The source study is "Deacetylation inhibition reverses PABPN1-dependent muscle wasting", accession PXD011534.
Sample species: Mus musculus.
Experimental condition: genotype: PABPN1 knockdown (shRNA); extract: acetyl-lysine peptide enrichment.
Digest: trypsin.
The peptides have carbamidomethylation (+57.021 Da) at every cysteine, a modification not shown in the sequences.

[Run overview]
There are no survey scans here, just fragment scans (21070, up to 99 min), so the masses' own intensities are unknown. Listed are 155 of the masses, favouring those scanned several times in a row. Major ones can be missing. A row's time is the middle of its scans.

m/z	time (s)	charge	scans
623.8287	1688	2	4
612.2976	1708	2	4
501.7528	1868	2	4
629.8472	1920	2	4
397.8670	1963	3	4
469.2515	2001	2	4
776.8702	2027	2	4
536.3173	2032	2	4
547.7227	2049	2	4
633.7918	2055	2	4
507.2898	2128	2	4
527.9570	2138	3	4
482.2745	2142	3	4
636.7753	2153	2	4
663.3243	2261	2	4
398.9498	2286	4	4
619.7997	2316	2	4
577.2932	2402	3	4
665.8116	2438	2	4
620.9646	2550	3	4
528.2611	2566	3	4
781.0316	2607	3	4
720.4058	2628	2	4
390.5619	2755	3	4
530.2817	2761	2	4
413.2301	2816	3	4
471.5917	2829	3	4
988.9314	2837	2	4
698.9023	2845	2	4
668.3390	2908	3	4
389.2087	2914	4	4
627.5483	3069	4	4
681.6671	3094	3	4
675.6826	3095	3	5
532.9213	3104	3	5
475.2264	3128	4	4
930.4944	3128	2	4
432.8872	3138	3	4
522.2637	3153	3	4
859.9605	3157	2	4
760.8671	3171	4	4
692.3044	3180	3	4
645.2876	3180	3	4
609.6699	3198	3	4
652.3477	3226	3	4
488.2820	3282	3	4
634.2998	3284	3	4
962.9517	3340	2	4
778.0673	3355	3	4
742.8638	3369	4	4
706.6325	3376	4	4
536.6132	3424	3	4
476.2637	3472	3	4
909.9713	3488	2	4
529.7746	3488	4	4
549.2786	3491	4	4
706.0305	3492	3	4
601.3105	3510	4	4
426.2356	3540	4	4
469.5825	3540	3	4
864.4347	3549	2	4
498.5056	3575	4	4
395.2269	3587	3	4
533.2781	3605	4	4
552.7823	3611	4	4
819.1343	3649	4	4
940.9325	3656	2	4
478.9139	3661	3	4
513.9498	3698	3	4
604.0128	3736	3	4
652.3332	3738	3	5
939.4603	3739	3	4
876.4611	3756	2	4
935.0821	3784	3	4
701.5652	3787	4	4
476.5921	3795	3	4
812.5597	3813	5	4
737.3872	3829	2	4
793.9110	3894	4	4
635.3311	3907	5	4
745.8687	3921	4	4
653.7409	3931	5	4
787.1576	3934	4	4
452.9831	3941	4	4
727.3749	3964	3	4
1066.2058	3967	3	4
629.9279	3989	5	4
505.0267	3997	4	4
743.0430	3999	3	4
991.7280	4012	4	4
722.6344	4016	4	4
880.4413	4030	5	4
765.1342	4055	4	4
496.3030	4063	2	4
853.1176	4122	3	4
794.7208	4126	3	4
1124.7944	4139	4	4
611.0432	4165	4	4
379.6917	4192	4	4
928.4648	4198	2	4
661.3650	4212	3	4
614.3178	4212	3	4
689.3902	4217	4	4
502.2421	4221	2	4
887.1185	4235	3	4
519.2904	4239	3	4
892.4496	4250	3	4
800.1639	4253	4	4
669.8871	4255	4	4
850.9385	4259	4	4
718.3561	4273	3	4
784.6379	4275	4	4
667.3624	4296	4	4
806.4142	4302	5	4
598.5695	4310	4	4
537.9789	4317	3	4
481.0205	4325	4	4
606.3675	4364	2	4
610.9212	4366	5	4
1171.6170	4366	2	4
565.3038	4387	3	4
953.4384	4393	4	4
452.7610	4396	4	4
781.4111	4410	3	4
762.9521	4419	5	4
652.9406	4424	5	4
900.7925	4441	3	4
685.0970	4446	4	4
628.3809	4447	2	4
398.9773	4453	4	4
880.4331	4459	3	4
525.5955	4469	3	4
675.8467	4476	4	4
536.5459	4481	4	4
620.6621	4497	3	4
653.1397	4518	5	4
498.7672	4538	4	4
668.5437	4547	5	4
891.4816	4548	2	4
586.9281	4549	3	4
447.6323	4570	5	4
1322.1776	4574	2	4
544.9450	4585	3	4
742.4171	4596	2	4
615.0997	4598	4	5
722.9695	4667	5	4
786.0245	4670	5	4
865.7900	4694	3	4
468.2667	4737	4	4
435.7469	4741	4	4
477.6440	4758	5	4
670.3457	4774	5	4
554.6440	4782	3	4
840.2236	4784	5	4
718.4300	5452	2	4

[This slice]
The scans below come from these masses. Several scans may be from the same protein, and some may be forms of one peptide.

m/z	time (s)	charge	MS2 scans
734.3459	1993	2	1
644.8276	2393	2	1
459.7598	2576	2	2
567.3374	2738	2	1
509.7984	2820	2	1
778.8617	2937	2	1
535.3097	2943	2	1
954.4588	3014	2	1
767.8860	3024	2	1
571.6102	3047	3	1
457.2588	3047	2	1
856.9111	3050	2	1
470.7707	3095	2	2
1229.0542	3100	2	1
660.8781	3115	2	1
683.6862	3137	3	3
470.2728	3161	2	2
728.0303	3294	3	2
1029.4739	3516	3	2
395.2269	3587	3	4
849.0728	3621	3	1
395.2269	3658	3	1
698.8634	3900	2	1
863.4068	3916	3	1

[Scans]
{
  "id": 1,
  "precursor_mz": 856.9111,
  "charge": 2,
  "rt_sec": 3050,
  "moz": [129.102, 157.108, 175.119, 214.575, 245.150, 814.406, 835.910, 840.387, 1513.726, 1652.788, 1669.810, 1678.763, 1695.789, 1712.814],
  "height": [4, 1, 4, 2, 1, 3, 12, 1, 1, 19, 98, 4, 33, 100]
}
Ranked matches:
  RCEFVMEVTNK(ac)TR via the M+1 peak, probability 55%
From: UTP--glucose-1-phosphate uridylyltransferase (Ugp2, Q91ZJ5), if the peptide is right
Ion assignments: 157.108 = y1-H2O, 175.119 = y1

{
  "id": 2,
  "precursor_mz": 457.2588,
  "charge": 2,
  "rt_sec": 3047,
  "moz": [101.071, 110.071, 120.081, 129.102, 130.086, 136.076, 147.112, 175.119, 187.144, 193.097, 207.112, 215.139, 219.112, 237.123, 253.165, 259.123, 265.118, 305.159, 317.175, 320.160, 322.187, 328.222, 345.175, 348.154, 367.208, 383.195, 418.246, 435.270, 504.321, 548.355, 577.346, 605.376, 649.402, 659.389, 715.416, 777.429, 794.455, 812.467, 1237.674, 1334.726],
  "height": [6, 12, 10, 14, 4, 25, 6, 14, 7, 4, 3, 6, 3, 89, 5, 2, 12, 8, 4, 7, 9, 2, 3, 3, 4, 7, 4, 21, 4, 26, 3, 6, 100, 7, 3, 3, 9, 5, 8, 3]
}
Ranked matches:
  TYTLIFR, probability 99%
From: Obscurin (Obscn, A2AAJ9)
Ion assignments: 120.081 = imm(F), 136.076 = imm(Y), 175.119 = y1, 187.144 = int. TL-CO, 215.139 = int. TL, 237.123 = a2, 265.118 = b2, 305.159 = y2-NH3, 322.187 = y2, 328.222 = int. TLI, 348.154 = b3-H2O, 418.246 = y3-NH3, 435.270 = y3, 548.355 = y4, 649.402 = y5, 794.455 = y6-H2O, 812.467 = y6

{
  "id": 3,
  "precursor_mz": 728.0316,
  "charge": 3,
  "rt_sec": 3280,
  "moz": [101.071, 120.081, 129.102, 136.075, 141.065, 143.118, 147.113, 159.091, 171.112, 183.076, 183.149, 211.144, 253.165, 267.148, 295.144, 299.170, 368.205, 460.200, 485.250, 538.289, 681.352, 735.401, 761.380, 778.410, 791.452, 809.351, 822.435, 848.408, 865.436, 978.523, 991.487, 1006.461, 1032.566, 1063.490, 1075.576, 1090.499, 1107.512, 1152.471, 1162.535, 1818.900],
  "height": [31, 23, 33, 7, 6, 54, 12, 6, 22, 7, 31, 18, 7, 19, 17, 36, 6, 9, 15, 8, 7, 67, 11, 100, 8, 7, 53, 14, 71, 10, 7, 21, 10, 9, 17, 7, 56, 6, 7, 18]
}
Ranked matches:
  AVQWYKDDTPLSPSEK(carb)FK, probability 90%
From: Obscurin (Obscn, A2AAJ9)
Ion assignments: 101.071 = imm(Q), 120.081 = imm(F), 129.102 = y1-H2O, 136.075 = imm(Y), 143.118 = a2, 147.113 = y1, 159.091 = imm(W), 171.112 = b2, 183.149 = int. PL-CO, 211.144 = int. PL, 299.170 = b3, 460.200 = int. KDDT, 485.250 = b4, 538.289 = y9++, 681.352 = y5, 761.380 = y6-NH3, 778.410 = y6, 848.408 = y7-NH3, 865.436 = y7, 978.523 = y8, 1006.461 = b8, 1075.576 = y9, 1107.512 = b9

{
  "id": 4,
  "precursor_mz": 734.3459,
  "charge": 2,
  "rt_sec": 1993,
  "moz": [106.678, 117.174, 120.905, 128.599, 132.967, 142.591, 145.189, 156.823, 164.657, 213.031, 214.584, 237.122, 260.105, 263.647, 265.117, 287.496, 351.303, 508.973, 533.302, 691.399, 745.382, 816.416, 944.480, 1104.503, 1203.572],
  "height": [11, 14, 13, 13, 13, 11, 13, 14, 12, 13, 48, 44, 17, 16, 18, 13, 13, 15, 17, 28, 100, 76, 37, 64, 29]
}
Ranked matches:
  TYVCQAPDTGVTR, probability 99%
From: Obscurin (Obscn, A2AAJ9)
Ion assignments: 237.122 = a2, 260.105 = int. VC, 265.117 = b2, 533.302 = y5, 745.382 = y7, 816.416 = y8, 944.480 = y9, 1104.503 = y10, 1203.572 = y11

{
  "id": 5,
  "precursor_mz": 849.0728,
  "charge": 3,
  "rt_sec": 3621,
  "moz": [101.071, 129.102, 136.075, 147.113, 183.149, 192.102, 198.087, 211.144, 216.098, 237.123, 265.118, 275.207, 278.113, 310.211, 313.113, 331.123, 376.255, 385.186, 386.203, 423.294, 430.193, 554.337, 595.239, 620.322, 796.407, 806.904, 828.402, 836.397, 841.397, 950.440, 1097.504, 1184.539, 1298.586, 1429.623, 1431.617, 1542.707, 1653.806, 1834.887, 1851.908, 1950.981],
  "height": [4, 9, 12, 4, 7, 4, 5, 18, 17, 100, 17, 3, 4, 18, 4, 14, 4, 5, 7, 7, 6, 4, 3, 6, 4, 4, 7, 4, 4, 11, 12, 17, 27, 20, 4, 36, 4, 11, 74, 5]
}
Ranked matches:
  TYNTDVPLVLMNSFNTDEDTKK, probability 99%
From: UTP--glucose-1-phosphate uridylyltransferase (Ugp2, Q91ZJ5)
Ion assignments: 129.102 = y1-H2O, 136.075 = imm(Y), 147.113 = y1, 183.149 = int. PL-CO, 198.087 = int. NT-H2O, 211.144 = int. PL, 216.098 = int. NT, 237.123 = a2, 265.118 = b2, 275.207 = y2, 278.113 = int. YN, 310.211 = int. VPL, 313.113 = int. NTD-H2O, 331.123 = int. NTD, 376.255 = y3, 423.294 = int. PLVL, 430.193 = int. NTDV, 554.337 = int. PLVLM, 595.239 = b5, 620.322 = y5, 836.397 = y7, 950.440 = y8, 1097.504 = y9, 1184.539 = y10, 1298.586 = y11, 1429.623 = y12, 1542.707 = y13, 1834.887 = y16-NH3, 1851.908 = y16, 1950.981 = y17

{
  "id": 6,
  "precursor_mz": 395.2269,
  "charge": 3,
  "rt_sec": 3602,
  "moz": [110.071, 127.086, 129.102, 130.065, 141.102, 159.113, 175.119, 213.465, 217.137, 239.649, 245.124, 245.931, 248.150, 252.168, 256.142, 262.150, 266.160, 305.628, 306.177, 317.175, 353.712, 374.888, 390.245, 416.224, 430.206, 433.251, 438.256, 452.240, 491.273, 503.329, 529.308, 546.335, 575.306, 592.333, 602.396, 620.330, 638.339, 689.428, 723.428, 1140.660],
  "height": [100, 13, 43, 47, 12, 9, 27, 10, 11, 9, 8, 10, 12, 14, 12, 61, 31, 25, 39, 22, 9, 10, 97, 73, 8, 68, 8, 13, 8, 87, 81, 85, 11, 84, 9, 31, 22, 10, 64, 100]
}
Ranked matches:
  HKWSVLK(ac)SR via the M+1 peak, probability 45%
  HK(ac)WSVLKSR via the M+1 peak, probability 30%
From: Cytochrome c1, heme protein, mitochondrial (Cyc1, Q9D0M3), if the peptide is right
Ion assignments for the first candidate: 110.071 = imm(H), 175.119 = y1, 245.124 = y2-NH3, 248.150 = b2-H2O, 262.150 = y2, 266.160 = b2, 452.240 = b3, 620.330 = b5-H2O, 638.339 = b5

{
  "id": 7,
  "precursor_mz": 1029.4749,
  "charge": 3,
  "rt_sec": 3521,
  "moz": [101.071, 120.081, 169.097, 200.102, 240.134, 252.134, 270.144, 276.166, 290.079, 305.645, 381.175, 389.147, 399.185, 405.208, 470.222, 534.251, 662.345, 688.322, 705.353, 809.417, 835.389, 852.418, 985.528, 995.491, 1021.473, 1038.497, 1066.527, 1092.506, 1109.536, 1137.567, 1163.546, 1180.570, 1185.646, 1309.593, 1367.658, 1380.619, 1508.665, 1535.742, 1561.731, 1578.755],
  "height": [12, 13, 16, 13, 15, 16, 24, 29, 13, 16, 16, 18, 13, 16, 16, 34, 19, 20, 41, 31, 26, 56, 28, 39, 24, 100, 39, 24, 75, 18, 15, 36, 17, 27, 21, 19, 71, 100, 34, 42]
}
Ranked matches:
  EKESATFQCEVAQPATEAAWFK(carb)EETR, probability 40%
From: Obscurin (Obscn, A2AAJ9), if the peptide is right
Ion assignments: 101.071 = imm(Q), 120.081 = imm(F), 169.097 = int. PA, 200.102 = int. AQ, 240.134 = b2-H2O, 252.134 = int. PAT-H2O, 270.144 = int. PAT, 276.166 = y2, 290.079 = int. CE, 389.147 = int. CEV, 399.185 = int. PATE, 405.208 = y3, 470.222 = int. PATEA, 534.251 = y4, 688.322 = y5-NH3, 705.353 = y5, 835.389 = y6-NH3, 852.418 = y6, 1021.473 = y7-NH3, 1038.497 = y7, 1092.506 = y8-NH3, 1109.536 = y8, 1163.546 = y9-NH3, 1180.570 = y9, 1380.619 = b12, 1508.665 = b13, 1561.731 = y13-NH3, 1578.755 = y13

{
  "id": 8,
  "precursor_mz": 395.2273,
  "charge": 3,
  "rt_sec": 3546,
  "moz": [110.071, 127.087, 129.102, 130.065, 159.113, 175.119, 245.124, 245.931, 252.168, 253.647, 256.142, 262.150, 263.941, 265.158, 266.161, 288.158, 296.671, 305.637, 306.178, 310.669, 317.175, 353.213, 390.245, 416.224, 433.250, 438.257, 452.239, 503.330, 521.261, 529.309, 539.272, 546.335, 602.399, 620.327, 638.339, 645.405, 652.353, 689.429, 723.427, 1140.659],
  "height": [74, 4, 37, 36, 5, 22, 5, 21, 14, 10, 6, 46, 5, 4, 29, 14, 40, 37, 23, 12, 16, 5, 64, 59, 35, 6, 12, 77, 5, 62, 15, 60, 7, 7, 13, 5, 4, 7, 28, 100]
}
Ranked matches:
  HKWSVLK(carb)SR, probability 90%
From: Cytochrome c1, heme protein, mitochondrial (Cyc1, Q9D0M3)
Ion assignments: 110.071 = imm(H), 175.119 = y1, 245.124 = y2-NH3, 262.150 = y2, 265.158 = y4-NH3++, 266.161 = b2, 310.669 = b5-H2O++, 416.224 = y3-NH3, 433.250 = y3, 452.239 = b3, 521.261 = b4-H2O, 529.309 = y4-NH3, 539.272 = b4, 546.335 = y4, 620.327 = b5-H2O, 638.339 = b5, 645.405 = y5

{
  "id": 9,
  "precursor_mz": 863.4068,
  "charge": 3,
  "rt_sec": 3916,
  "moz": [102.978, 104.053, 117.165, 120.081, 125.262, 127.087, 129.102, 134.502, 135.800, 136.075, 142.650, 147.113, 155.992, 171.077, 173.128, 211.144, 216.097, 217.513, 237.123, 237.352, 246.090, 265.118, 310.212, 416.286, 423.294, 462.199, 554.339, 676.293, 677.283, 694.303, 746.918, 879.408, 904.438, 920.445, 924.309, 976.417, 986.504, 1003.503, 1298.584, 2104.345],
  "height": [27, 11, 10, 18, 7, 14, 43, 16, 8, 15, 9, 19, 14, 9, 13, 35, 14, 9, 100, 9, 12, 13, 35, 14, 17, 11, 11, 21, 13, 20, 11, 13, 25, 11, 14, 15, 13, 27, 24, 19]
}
Ranked matches:
  TYNTDVPLVLMN(deam)SFNTDEDTK(ac)K, probability 20%
  TYNTDVPLVLMNSFN(deam)TDEDTK(ac)K, probability 20%
  TYNTDVPLVLMNSFNTDEDTK(ac)K via the M+1 peak, probability 15%
From: UTP--glucose-1-phosphate uridylyltransferase (Ugp2, Q91ZJ5), if the peptide is right
Ion assignments for the first candidate: 104.053 = imm(M), 120.081 = imm(F), 129.102 = y1-H2O, 136.075 = imm(Y), 147.113 = y1, 237.123 = a2, 265.118 = b2, 310.212 = int. VPL, 423.294 = int. PLVL, 462.199 = b4-H2O, 554.339 = int. PLVLM, 676.293 = b6-H2O, 694.303 = b6, 904.438 = b8, 1003.503 = b9

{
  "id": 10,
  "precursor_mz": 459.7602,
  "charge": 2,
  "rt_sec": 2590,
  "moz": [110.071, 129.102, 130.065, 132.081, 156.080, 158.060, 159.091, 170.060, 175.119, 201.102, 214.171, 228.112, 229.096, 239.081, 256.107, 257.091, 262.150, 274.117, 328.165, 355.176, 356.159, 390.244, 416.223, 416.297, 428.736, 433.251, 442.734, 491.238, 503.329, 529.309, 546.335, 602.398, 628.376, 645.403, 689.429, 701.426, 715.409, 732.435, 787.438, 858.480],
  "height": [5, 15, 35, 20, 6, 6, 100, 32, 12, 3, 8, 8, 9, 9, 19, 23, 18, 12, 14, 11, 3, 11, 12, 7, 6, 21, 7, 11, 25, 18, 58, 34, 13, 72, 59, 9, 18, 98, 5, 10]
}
Compared with scan 8, this peptide measures about 265.15 Da lighter. Shared peaks include scan 8's y1, y2, y3, y4 and y5. Shifted by that mass: scan 8's b4 to 274.117 (b2 here).
Ranked matches:
  WSVLK(carb)SR, probability 90%
From: Cytochrome c1, heme protein, mitochondrial (Cyc1, Q9D0M3)
Ion assignments: 159.091 = imm(W), 175.119 = y1, 256.107 = b2-H2O, 262.150 = y2, 274.117 = b2, 355.176 = b3-H2O, 416.223 = y3-NH3, 433.251 = y3, 529.309 = y4-NH3, 546.335 = y4, 628.376 = y5-NH3, 645.403 = y5, 715.409 = y6-NH3, 732.435 = y6

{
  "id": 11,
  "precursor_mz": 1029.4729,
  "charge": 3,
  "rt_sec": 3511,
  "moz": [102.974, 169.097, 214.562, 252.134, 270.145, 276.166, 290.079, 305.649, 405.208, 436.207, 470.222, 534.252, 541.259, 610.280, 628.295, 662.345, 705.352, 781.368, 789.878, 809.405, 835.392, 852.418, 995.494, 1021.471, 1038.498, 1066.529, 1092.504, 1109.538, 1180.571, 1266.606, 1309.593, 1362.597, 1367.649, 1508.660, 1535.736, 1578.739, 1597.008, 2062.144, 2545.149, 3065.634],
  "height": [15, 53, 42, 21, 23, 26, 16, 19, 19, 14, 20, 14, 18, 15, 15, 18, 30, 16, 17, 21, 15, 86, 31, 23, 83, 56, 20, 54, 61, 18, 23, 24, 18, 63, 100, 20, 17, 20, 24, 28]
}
Ranked matches:
  EKESATFQCEVAQPATEAAWFK(carb)EETR, probability 40%
From: Obscurin (Obscn, A2AAJ9), if the peptide is right
Ion assignments: 169.097 = int. PA, 252.134 = int. PAT-H2O, 270.145 = int. PAT, 276.166 = y2, 290.079 = int. CE, 405.208 = y3, 470.222 = int. PATEA, 534.252 = y4, 541.259 = int. PATEAA, 628.295 = b6-H2O, 705.352 = y5, 781.368 = y13-NH3++, 789.878 = y13++, 835.392 = y6-NH3, 852.418 = y6, 1021.471 = y7-NH3, 1038.498 = y7, 1092.504 = y8-NH3, 1109.538 = y8, 1180.571 = y9, 1362.597 = b12-H2O, 1508.660 = b13, 1578.739 = y13

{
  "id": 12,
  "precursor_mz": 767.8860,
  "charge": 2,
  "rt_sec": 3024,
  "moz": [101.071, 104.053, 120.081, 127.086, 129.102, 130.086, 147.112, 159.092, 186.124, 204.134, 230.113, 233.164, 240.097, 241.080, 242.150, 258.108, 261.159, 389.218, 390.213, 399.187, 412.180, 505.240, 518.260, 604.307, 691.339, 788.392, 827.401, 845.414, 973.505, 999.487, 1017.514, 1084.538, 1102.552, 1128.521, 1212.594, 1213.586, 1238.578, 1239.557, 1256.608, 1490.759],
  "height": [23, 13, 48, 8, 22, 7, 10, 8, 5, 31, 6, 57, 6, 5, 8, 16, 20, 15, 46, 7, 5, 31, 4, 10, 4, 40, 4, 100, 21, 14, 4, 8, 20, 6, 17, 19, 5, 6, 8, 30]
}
Ranked matches:
  FLQEK(ac)GPSVDWGK via the M+2 peak, probability 90%
From: UTP--glucose-1-phosphate uridylyltransferase (Ugp2, Q91ZJ5)
Ion assignments: 101.071 = imm(Q), 120.081 = imm(F), 129.102 = y1-H2O, 130.086 = y1-NH3, 147.112 = y1, 159.092 = imm(W), 186.124 = y2-H2O, 204.134 = y2, 230.113 = int. QE-CO, 233.164 = a2, 240.097 = int. QE-H2O, 242.150 = int. LQ, 258.108 = int. QE, 261.159 = b2, 389.218 = b3, 390.213 = y3, 399.187 = int. PSVD, 505.240 = y4, 518.260 = b4, 604.307 = y5, 691.339 = y6, 788.392 = y7, 827.401 = y8-H2O, 845.414 = y8

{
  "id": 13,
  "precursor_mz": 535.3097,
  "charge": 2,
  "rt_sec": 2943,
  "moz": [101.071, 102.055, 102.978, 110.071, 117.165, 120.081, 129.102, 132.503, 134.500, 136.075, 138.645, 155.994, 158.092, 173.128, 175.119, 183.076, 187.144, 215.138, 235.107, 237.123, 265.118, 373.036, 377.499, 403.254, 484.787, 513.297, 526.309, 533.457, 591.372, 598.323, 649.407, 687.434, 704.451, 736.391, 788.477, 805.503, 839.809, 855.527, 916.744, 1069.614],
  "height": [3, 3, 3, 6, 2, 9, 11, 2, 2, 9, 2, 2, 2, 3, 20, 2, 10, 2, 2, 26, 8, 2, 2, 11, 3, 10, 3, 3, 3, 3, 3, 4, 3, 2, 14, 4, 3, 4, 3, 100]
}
Against scan 2, the neutral mass is about 156.10 Da heavier. Recurring here: scan 2's b2 and y1. Moved by the same mass: scan 2's y3 to 591.372 (y4 here), y4 to 704.451 (y5 here), y5 to 805.503 (y6 here).
Ranked matches:
  TYTLIFRR, probability 99%
From: Obscurin (Obscn, A2AAJ9)
Ion assignments: 120.081 = imm(F), 136.075 = imm(Y), 158.092 = y1-NH3, 175.119 = y1, 237.123 = a2, 265.118 = b2, 403.254 = y6++, 484.787 = y7++, 526.309 = precursor-H2O++, 591.372 = y4, 687.434 = y5-NH3, 704.451 = y5, 788.477 = y6-NH3, 805.503 = y6, 1069.614 = precursor

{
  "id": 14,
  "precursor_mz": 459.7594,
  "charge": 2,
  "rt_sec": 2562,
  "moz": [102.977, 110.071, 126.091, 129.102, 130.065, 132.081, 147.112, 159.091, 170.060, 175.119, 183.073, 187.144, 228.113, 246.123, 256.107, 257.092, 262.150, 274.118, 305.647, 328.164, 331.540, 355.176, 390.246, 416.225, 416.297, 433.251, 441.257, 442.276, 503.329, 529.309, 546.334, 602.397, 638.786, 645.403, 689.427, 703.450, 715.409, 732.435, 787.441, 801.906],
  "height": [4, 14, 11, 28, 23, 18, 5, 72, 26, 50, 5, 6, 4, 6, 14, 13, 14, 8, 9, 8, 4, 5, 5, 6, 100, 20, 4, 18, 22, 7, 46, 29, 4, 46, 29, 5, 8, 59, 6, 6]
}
Same precursor as scan 10 and at about the same time. Shared peaks include scan 10's b2, y1, y2, y3, y4, y5 and y6.
Ranked matches:
  WSVLK(carb)SR, probability 90%
From: Cytochrome c1, heme protein, mitochondrial (Cyc1, Q9D0M3)
Ion assignments: 159.091 = imm(W), 175.119 = y1, 246.123 = a2, 256.107 = b2-H2O, 262.150 = y2, 274.118 = b2, 355.176 = b3-H2O, 416.225 = y3-NH3, 433.251 = y3, 529.309 = y4-NH3, 546.334 = y4, 645.403 = y5, 715.409 = y6-NH3, 732.435 = y6

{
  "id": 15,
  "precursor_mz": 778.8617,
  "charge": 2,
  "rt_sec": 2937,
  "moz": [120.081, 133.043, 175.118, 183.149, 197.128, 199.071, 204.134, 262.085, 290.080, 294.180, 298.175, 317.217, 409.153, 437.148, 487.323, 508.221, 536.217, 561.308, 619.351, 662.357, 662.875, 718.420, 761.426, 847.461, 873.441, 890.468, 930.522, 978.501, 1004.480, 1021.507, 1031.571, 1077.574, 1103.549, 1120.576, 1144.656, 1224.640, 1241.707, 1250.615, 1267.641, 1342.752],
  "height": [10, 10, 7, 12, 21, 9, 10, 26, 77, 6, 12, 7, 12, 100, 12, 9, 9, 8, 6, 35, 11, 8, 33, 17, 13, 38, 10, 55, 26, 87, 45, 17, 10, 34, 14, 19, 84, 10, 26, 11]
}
Ranked matches:
  CEFVMEVTNK(carb)TR, probability 85%
From: UTP--glucose-1-phosphate uridylyltransferase (Ugp2, Q91ZJ5)
Ion assignments: 120.081 = imm(F), 133.043 = a1, 175.118 = y1, 262.085 = a2, 290.080 = b2, 409.153 = a3, 437.148 = b3, 508.221 = a4, 536.217 = b4, 561.308 = y4, 662.357 = y5, 761.426 = y6, 873.441 = y7-NH3, 890.468 = y7, 1004.480 = y8-NH3, 1021.507 = y8, 1103.549 = y9-NH3, 1120.576 = y9, 1250.615 = y10-NH3, 1267.641 = y10

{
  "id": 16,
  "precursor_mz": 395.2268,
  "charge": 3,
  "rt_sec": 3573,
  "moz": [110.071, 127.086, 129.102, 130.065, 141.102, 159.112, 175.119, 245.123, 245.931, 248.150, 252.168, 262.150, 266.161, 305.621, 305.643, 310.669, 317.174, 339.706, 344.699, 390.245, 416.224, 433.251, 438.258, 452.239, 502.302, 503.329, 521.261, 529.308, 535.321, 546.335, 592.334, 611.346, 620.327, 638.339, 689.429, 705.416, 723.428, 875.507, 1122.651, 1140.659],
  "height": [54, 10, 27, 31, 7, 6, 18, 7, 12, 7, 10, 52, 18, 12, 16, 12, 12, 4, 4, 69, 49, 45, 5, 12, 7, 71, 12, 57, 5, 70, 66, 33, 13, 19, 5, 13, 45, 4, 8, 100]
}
Same neutral mass and time as scan 8, whose b2, b3, b5, y2, y3 and y4 recur. So it is probably the same peptide, although on its own this scan gives no match.
Ranked matches: unidentified

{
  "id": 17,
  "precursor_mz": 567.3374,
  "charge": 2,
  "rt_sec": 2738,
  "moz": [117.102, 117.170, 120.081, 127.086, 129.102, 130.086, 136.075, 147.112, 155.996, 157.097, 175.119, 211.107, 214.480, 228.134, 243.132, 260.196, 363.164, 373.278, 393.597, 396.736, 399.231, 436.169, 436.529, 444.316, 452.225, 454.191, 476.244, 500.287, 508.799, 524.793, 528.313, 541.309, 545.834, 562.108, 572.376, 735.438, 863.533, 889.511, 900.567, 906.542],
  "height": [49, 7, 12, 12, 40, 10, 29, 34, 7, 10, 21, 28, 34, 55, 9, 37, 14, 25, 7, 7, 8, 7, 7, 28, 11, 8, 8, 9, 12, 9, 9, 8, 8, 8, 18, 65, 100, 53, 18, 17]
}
Ranked matches:
  VQK(ac)YQALLK via the M+1 peak, probability 99%
From: Obscurin (Obscn, A2AAJ9)
Ion assignments: 129.102 = y1-H2O, 130.086 = y1-NH3, 136.075 = imm(Y), 147.112 = y1, 211.107 = b2-NH3, 228.134 = b2, 260.196 = y2, 363.164 = int. YQA, 373.278 = y3, 444.316 = y4, 572.376 = y5, 735.438 = y6

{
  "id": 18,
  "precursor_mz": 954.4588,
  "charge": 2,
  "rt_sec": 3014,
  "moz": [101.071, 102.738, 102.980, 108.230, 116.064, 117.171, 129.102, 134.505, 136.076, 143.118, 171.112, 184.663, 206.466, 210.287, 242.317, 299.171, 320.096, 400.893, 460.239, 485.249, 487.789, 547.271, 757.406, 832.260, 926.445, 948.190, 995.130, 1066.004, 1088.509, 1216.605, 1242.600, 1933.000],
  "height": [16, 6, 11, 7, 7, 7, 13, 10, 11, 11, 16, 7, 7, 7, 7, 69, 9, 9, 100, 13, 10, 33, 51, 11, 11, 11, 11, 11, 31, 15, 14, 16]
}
Ranked matches:
  AVQWYK(ac)DDTPLSPSEK via the M+2 peak, probability 90%
From: Obscurin (Obscn, A2AAJ9)
Ion assignments: 101.071 = imm(Q), 129.102 = y1-H2O, 136.076 = imm(Y), 143.118 = a2, 171.112 = b2, 299.171 = b3, 460.239 = y4, 485.249 = b4, 547.271 = y5, 757.406 = y7, 1088.509 = y10

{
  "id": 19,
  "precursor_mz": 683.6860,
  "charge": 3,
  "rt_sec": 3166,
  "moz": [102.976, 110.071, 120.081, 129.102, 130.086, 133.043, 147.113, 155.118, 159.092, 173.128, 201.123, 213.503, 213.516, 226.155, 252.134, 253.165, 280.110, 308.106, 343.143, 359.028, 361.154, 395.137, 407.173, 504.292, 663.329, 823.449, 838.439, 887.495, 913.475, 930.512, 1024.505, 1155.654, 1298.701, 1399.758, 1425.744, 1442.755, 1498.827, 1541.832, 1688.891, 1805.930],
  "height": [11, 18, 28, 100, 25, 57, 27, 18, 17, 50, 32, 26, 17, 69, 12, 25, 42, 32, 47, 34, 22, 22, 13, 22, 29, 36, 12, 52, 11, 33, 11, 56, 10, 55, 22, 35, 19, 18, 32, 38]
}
Ranked matches:
  LSCFVTGEPKPETVWK(carb)K, probability 85%
From: Obscurin (Obscn, A2AAJ9)
Ion assignments: 120.081 = imm(F), 129.102 = y1-H2O, 130.086 = y1-NH3, 133.043 = imm(C(cam)), 147.113 = y1, 159.092 = imm(W), 173.128 = a2, 201.123 = b2, 343.143 = b3-H2O, 361.154 = b3, 395.137 = int. SCF, 407.173 = int. CFV, 504.292 = y3, 913.475 = y7-NH3, 930.512 = y7, 1155.654 = y9, 1425.744 = y12-NH3, 1442.755 = y12, 1541.832 = y13, 1688.891 = y14

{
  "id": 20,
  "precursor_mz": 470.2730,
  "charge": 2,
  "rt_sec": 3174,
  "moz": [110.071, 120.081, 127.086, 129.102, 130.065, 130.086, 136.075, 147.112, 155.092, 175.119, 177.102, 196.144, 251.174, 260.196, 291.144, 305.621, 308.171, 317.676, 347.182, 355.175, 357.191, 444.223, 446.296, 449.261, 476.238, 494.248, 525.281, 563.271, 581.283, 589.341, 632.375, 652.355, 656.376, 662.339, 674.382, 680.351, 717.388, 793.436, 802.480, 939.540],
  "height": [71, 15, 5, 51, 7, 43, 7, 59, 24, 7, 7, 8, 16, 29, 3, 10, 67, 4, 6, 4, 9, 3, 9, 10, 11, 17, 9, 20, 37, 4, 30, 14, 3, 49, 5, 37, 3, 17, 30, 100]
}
Ranked matches:
  HK(ac)WSVLK, probability 98%
From: Cytochrome c1, heme protein, mitochondrial (Cyc1, Q9D0M3)
Ion assignments: 110.071 = imm(H), 129.102 = y1-H2O, 130.086 = y1-NH3, 147.112 = y1, 260.196 = y2, 291.144 = b4++, 308.171 = b2, 357.191 = int. K(ac)W, 444.223 = int. K(ac)WS, 446.296 = y4, 476.238 = b3-H2O, 494.248 = b3, 563.271 = b4-H2O, 581.283 = b4, 632.375 = y5, 652.355 = a5, 662.339 = b5-H2O, 680.351 = b5, 793.436 = b6, 802.480 = y6, 939.540 = precursor

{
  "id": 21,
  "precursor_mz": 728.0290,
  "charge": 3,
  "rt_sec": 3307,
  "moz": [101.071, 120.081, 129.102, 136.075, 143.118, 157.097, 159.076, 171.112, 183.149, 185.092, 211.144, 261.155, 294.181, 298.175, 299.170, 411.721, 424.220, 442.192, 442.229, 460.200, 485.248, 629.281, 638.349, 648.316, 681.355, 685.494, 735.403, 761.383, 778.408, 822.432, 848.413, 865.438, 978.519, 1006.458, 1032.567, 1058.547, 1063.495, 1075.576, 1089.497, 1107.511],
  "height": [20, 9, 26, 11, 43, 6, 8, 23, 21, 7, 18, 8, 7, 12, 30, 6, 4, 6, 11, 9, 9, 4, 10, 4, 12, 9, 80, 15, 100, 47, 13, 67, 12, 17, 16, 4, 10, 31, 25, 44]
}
Same precursor as scan 3 and at about the same time. Recurring here: that scan's b4, b8, b9, y5, y6, y7, y8 and y9.
Ranked matches:
  AVQWYKDDTPLSPSEK(carb)FK, probability 90%
From: Obscurin (Obscn, A2AAJ9)
Ion assignments: 101.071 = imm(Q), 120.081 = imm(F), 129.102 = y1-H2O, 136.075 = imm(Y), 143.118 = a2, 157.097 = int. SP-CO, 171.112 = b2, 183.149 = int. PL-CO, 185.092 = int. SP, 211.144 = int. PL, 294.181 = y2, 298.175 = int. PLS, 299.170 = b3, 424.220 = y7-H2O++, 460.200 = int. KDDT, 485.248 = b4, 648.316 = b5, 681.355 = y5, 761.383 = y6-NH3, 778.408 = y6, 848.413 = y7-NH3, 865.438 = y7, 978.519 = y8, 1006.458 = b8, 1058.547 = y9-NH3, 1075.576 = y9, 1089.497 = b9-H2O, 1107.511 = b9

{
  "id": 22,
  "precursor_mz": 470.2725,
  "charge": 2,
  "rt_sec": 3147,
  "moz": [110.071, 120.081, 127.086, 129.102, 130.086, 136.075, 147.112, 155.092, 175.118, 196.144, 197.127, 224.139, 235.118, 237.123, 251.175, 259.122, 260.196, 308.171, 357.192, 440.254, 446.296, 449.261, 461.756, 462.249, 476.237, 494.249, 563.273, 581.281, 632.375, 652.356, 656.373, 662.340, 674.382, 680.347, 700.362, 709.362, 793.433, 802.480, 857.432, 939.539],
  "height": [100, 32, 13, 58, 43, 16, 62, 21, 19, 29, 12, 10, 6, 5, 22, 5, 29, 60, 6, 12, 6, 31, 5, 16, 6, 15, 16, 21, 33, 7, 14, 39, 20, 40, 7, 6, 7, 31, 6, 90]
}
The same precursor as scan 20 and at about the same time. Recurring here: that scan's b4, b5, b6, y1, y2, y4, y5 and y6.
Ranked matches:
  HK(ac)WSVLK, probability 98%
From: Cytochrome c1, heme protein, mitochondrial (Cyc1, Q9D0M3)
Ion assignments: 110.071 = imm(H), 129.102 = y1-H2O, 130.086 = y1-NH3, 147.112 = y1, 260.196 = y2, 308.171 = b2, 357.192 = int. K(ac)W, 446.296 = y4, 461.756 = precursor-NH3++, 476.237 = b3-H2O, 494.249 = b3, 563.273 = b4-H2O, 581.281 = b4, 632.375 = y5, 652.356 = a5, 662.340 = b5-H2O, 680.347 = b5, 793.433 = b6, 802.480 = y6, 939.539 = precursor

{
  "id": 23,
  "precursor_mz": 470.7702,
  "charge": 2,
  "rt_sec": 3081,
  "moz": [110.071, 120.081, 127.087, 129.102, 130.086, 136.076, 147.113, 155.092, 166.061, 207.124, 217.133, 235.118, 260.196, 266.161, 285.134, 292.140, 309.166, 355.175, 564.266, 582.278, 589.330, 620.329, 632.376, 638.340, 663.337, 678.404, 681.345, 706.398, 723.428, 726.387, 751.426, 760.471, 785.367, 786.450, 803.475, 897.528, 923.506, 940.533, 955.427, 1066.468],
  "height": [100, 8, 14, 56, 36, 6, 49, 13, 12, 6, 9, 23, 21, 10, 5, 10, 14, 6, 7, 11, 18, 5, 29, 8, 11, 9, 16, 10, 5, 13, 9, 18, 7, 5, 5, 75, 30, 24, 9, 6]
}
Relative to scan 20, this peptide measures about 0.99 Da heavier. The peaks in common include scan 20's y1, y2 and y5. Shifted by that mass: that scan's b2 to 309.166, b4 to 582.278, b5 to 681.345, y6 to 803.475.
Ranked matches:
  HK(carb)WSVLK, probability 90%
From: Cytochrome c1, heme protein, mitochondrial (Cyc1, Q9D0M3)
Ion assignments: 110.071 = imm(H), 129.102 = y1-H2O, 130.086 = y1-NH3, 147.113 = y1, 260.196 = y2, 292.140 = b2-NH3, 309.166 = b2, 564.266 = b4-H2O, 582.278 = b4, 632.376 = y5, 663.337 = b5-H2O, 681.345 = b5, 786.450 = y6-NH3, 803.475 = y6, 940.533 = precursor

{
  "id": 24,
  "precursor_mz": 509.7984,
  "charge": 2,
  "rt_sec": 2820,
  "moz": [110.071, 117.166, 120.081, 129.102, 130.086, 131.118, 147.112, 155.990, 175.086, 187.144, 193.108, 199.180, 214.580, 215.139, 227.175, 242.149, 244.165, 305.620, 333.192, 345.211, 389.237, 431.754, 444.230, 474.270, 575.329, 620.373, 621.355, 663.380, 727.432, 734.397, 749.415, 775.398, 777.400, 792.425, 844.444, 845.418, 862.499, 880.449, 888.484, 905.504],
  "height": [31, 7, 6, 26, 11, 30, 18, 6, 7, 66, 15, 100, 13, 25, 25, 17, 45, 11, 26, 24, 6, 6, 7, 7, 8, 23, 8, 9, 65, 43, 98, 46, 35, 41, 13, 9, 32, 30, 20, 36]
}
Ranked matches:
  ILEK(carb)FTPK, probability 90%
From: Obscurin (Obscn, A2AAJ9)
Ion assignments: 120.081 = imm(F), 129.102 = y1-H2O, 130.086 = y1-NH3, 147.112 = y1, 199.180 = a2, 227.175 = b2, 244.165 = y2, 345.211 = y3, 474.270 = y4-H2O, 663.380 = y5, 775.398 = y6-NH3, 792.425 = y6, 888.484 = y7-NH3, 905.504 = y7

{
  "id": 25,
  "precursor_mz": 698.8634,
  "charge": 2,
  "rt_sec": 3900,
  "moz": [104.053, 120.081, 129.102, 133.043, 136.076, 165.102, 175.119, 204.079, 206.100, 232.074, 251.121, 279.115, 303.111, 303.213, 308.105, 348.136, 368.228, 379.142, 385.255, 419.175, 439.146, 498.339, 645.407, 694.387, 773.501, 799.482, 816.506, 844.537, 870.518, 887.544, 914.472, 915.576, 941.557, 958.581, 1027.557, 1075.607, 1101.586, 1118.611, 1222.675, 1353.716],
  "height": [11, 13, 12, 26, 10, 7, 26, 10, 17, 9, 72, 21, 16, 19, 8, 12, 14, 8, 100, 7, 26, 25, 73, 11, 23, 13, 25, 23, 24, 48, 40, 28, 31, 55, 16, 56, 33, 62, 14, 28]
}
Ranked matches:
  MFCAAK(carb)FIPLR, probability 90%
From: Obscurin (Obscn, A2AAJ9)
Ion assignments: 104.053 = imm(M), 120.081 = imm(F), 133.043 = imm(C(cam)), 175.119 = y1, 204.079 = int. CA-CO, 232.074 = int. CA, 251.121 = a2, 279.115 = b2, 303.111 = int. CAA, 308.105 = int. FC, 368.228 = y3-NH3, 379.142 = int. FCA, 385.255 = y3, 439.146 = b3, 498.339 = y4, 645.407 = y5, 799.482 = y6-NH3, 816.506 = y6, 870.518 = y7-NH3, 887.544 = y7, 941.557 = y8-NH3, 958.581 = y8, 1101.586 = y9-NH3, 1118.611 = y9

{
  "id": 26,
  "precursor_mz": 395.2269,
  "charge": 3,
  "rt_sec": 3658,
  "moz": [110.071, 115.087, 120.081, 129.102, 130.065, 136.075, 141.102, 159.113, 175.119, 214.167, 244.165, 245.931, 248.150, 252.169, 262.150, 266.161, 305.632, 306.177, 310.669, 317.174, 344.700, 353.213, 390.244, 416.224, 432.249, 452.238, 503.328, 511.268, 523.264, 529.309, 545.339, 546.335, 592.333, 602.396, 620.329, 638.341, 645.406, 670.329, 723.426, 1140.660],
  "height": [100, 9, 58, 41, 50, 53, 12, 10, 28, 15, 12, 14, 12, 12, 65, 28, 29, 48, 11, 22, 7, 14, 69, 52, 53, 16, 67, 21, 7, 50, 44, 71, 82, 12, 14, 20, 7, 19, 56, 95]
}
Ranked matches:
  HKWSVLK(ac)SR via the M+1 peak, probability 90%
From: Cytochrome c1, heme protein, mitochondrial (Cyc1, Q9D0M3)
Ion assignments: 110.071 = imm(H), 175.119 = y1, 248.150 = b2-H2O, 262.150 = y2, 266.161 = b2, 310.669 = b5-H2O++, 452.238 = b3, 545.339 = y4, 620.329 = b5-H2O, 638.341 = b5

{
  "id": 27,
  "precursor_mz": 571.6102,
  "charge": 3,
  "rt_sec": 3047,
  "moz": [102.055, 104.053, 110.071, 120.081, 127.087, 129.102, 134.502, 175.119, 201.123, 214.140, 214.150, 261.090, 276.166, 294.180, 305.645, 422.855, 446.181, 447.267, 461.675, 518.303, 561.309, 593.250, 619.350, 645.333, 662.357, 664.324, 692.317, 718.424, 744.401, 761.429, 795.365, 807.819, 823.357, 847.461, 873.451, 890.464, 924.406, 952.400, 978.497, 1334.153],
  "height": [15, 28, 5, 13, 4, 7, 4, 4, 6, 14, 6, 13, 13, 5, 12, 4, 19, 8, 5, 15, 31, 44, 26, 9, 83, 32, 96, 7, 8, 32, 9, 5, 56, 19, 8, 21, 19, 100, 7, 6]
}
Compared with scan 15, this peptide measures about 156.10 Da heavier. The peaks in common include that scan's y1, y4, y5, y6 and y7. Shifted by that mass: scan 15's b2 to 446.181 (b3 here), b3 to 593.250 (b4 here), b4 to 692.317 (b5 here).
Ranked matches:
  RCEFVMEVTNK(carb)TR, probability 90%
From: UTP--glucose-1-phosphate uridylyltransferase (Ugp2, Q91ZJ5)
Ion assignments: 102.055 = imm(E), 104.053 = imm(M), 120.081 = imm(F), 175.119 = y1, 201.123 = int. VT, 261.090 = int. ME, 276.166 = y2, 446.181 = b3, 447.267 = y3, 561.309 = y4, 593.250 = b4, 645.333 = y5-NH3, 662.357 = y5, 664.324 = a5, 692.317 = b5, 744.401 = y6-NH3, 761.429 = y6, 795.365 = a6, 823.357 = b6, 890.464 = y7, 924.406 = a7, 952.400 = b7

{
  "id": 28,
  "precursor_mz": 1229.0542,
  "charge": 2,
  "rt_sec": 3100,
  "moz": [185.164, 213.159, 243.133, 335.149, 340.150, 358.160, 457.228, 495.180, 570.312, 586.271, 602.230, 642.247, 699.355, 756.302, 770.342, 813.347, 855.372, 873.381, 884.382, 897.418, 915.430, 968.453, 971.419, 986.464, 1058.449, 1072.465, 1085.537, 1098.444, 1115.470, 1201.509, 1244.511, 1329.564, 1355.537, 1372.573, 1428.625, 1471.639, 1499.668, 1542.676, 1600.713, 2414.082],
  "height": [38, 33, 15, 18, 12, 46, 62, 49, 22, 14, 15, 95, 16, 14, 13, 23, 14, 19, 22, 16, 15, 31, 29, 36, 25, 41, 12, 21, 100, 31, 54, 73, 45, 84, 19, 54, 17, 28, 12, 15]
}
Ranked matches:
  VIEDLEDTAVQEGSSAK(carb)FCCR, probability 90%
From: Obscurin (Obscn, A2AAJ9)
Ion assignments: 185.164 = a2, 213.159 = b2, 243.133 = int. IE, 335.149 = y2, 340.150 = int. IED-H2O, 358.160 = int. IED, 457.228 = b4, 495.180 = y3, 570.312 = b5, 642.247 = y4, 699.355 = b6, 813.347 = y5, 884.382 = y6, 897.418 = b8-H2O, 915.430 = b8, 968.453 = b9-H2O, 971.419 = y7, 986.464 = b9, 1058.449 = y8, 1085.537 = b10, 1098.444 = y9-NH3, 1115.470 = y9, 1244.511 = y10, 1355.537 = y11-NH3, 1372.573 = y11, 1471.639 = y12, 1542.676 = y13

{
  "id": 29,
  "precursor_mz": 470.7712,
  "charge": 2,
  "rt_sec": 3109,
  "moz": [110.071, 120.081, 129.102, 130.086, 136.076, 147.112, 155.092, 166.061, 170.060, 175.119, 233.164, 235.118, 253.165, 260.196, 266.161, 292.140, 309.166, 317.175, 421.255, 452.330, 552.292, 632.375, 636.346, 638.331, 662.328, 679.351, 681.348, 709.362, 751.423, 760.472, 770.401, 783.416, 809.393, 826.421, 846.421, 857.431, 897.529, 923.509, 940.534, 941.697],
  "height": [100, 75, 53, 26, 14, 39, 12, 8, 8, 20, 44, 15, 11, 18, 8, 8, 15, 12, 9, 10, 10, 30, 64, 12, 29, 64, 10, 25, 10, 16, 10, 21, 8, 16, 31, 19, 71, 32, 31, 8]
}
Same precursor as scan 23 and at about the same time. Shared peaks include scan 23's b2, b5, y1, y2 and y5.
Ranked matches:
  HK(carb)WSVLK, probability 65%
  (carb)-HKWSVLK, probability 10%
From: Cytochrome c1, heme protein, mitochondrial (Cyc1, Q9D0M3), if the peptide is right
Ion assignments for the first candidate: 110.071 = imm(H), 129.102 = y1-H2O, 130.086 = y1-NH3, 147.112 = y1, 260.196 = y2, 292.140 = b2-NH3, 309.166 = b2, 632.375 = y5, 681.348 = b5, 940.534 = precursor

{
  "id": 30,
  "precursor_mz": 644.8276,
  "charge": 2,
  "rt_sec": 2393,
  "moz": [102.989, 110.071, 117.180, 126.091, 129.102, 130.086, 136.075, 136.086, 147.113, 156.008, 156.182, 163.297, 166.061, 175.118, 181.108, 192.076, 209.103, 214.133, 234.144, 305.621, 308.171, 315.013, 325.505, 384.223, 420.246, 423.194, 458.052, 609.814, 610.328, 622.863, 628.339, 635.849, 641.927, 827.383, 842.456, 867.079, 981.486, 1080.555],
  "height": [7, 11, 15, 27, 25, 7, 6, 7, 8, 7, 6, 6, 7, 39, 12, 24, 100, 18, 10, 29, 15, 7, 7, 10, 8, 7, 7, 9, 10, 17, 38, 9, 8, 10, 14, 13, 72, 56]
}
Ranked matches:
  AHVDEFK(ac)SVSK, probability 99%
From: UTP--glucose-1-phosphate uridylyltransferase (Ugp2, Q91ZJ5)
Ion assignments: 110.071 = imm(H), 126.091 = imm(K(ac)-NH3), 129.102 = y1-H2O, 130.086 = y1-NH3, 147.113 = y1, 181.108 = a2, 209.103 = b2, 234.144 = y2, 308.171 = b3, 420.246 = y4, 423.194 = b4, 981.486 = y8, 1080.555 = y9

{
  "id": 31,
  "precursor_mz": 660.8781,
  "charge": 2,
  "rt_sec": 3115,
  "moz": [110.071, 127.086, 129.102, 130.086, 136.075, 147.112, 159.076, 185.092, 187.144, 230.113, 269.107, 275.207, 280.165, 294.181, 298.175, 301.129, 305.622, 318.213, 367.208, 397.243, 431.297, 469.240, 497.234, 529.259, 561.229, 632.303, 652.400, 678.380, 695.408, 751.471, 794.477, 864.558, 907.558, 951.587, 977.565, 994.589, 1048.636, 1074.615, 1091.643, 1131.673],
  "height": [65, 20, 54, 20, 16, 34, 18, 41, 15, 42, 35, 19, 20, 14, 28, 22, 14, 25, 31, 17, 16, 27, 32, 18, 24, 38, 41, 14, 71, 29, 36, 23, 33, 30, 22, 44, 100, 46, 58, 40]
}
Ranked matches:
  AGTPSLVTYLK(carb)K, probability 90%
From: Obscurin (Obscn, A2AAJ9)
Ion assignments: 129.102 = y1-H2O, 130.086 = y1-NH3, 136.075 = imm(Y), 147.112 = y1, 230.113 = b3, 280.165 = int. PSL-H2O, 298.175 = int. PSL, 318.213 = y2, 397.243 = int. PSLV, 431.297 = y3, 678.380 = y5-NH3, 695.408 = y5, 794.477 = y6, 907.558 = y7, 977.565 = y8-NH3, 994.589 = y8, 1074.615 = y9-NH3, 1091.643 = y9

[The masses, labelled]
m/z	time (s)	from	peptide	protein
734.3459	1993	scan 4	TYVCQAPDTGVTR	Obscn
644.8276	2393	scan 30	AHVDEFK(ac)SVSK	Ugp2
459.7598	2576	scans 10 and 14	WSVLK(carb)SR	Cyc1
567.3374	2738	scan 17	VQK(ac)YQALLK via the M+1 peak	Obscn
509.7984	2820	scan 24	ILEK(carb)FTPK	Obscn
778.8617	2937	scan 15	CEFVMEVTNK(carb)TR	Ugp2
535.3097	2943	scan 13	TYTLIFRR	Obscn
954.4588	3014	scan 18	AVQWYK(ac)DDTPLSPSEK via the M+2 peak	Obscn
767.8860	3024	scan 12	FLQEK(ac)GPSVDWGK via the M+2 peak	Ugp2
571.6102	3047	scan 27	RCEFVMEVTNK(carb)TR	Ugp2
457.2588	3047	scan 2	TYTLIFR	Obscn
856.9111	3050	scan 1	RCEFVMEVTNK(ac)TR via the M+1 peak (uncertain)	Ugp2, if the peptide is right
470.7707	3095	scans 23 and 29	HK(carb)WSVLK	Cyc1
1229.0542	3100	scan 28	VIEDLEDTAVQEGSSAK(carb)FCCR	Obscn
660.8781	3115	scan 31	AGTPSLVTYLK(carb)K	Obscn
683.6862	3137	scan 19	LSCFVTGEPKPETVWK(carb)K	Obscn
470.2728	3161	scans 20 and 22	HK(ac)WSVLK	Cyc1
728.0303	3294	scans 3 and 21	AVQWYKDDTPLSPSEK(carb)FK	Obscn
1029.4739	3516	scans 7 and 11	EKESATFQCEVAQPATEAAWFK(carb)EETR (only a guess)	Obscn, if the peptide is right
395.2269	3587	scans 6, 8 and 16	HKWSVLK(carb)SR	Cyc1
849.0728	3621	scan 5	TYNTDVPLVLMNSFNTDEDTKK	Ugp2
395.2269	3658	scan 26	HKWSVLK(ac)SR via the M+1 peak	Cyc1
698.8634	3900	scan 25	MFCAAK(carb)FIPLR	Obscn
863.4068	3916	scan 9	TYNTDVPLVLMN(deam)SFNTDEDTK(ac)K (only a guess)	Ugp2, if the peptide is right

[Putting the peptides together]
- Scans 2, 3, 4, 13, 17, 18, 19, 21, 24, 25, 28 and 31: 11 peptides of Obscurin (Obscn, A2AAJ9). These scans cover residues 255-271, 2686-2693, 2930-2947, 3439-3459, 5760-5771, 6322-6329, 6785-6793, 7292-7304 and 7440-7450 of its 8886 residues. Scans 7 and 11 may belong here too.
- Scans 5, 12, 15, 27 and 30: 5 peptides of UTP--glucose-1-phosphate uridylyltransferase (Ugp2, Q91ZJ5). These scans cover residues 65-77, 152-173, 275-287 and 313-323 of its 508 residues. Scans 1 and 9 may belong here too.
- Scans 8, 10, 14, 20, 22, 23 and 26: 3 peptides of Cytochrome c1, heme protein, mitochondrial (Cyc1, Q9D0M3). These scans cover residues 309-317 of its 325 residues. Scans 6 and 29 may belong here too.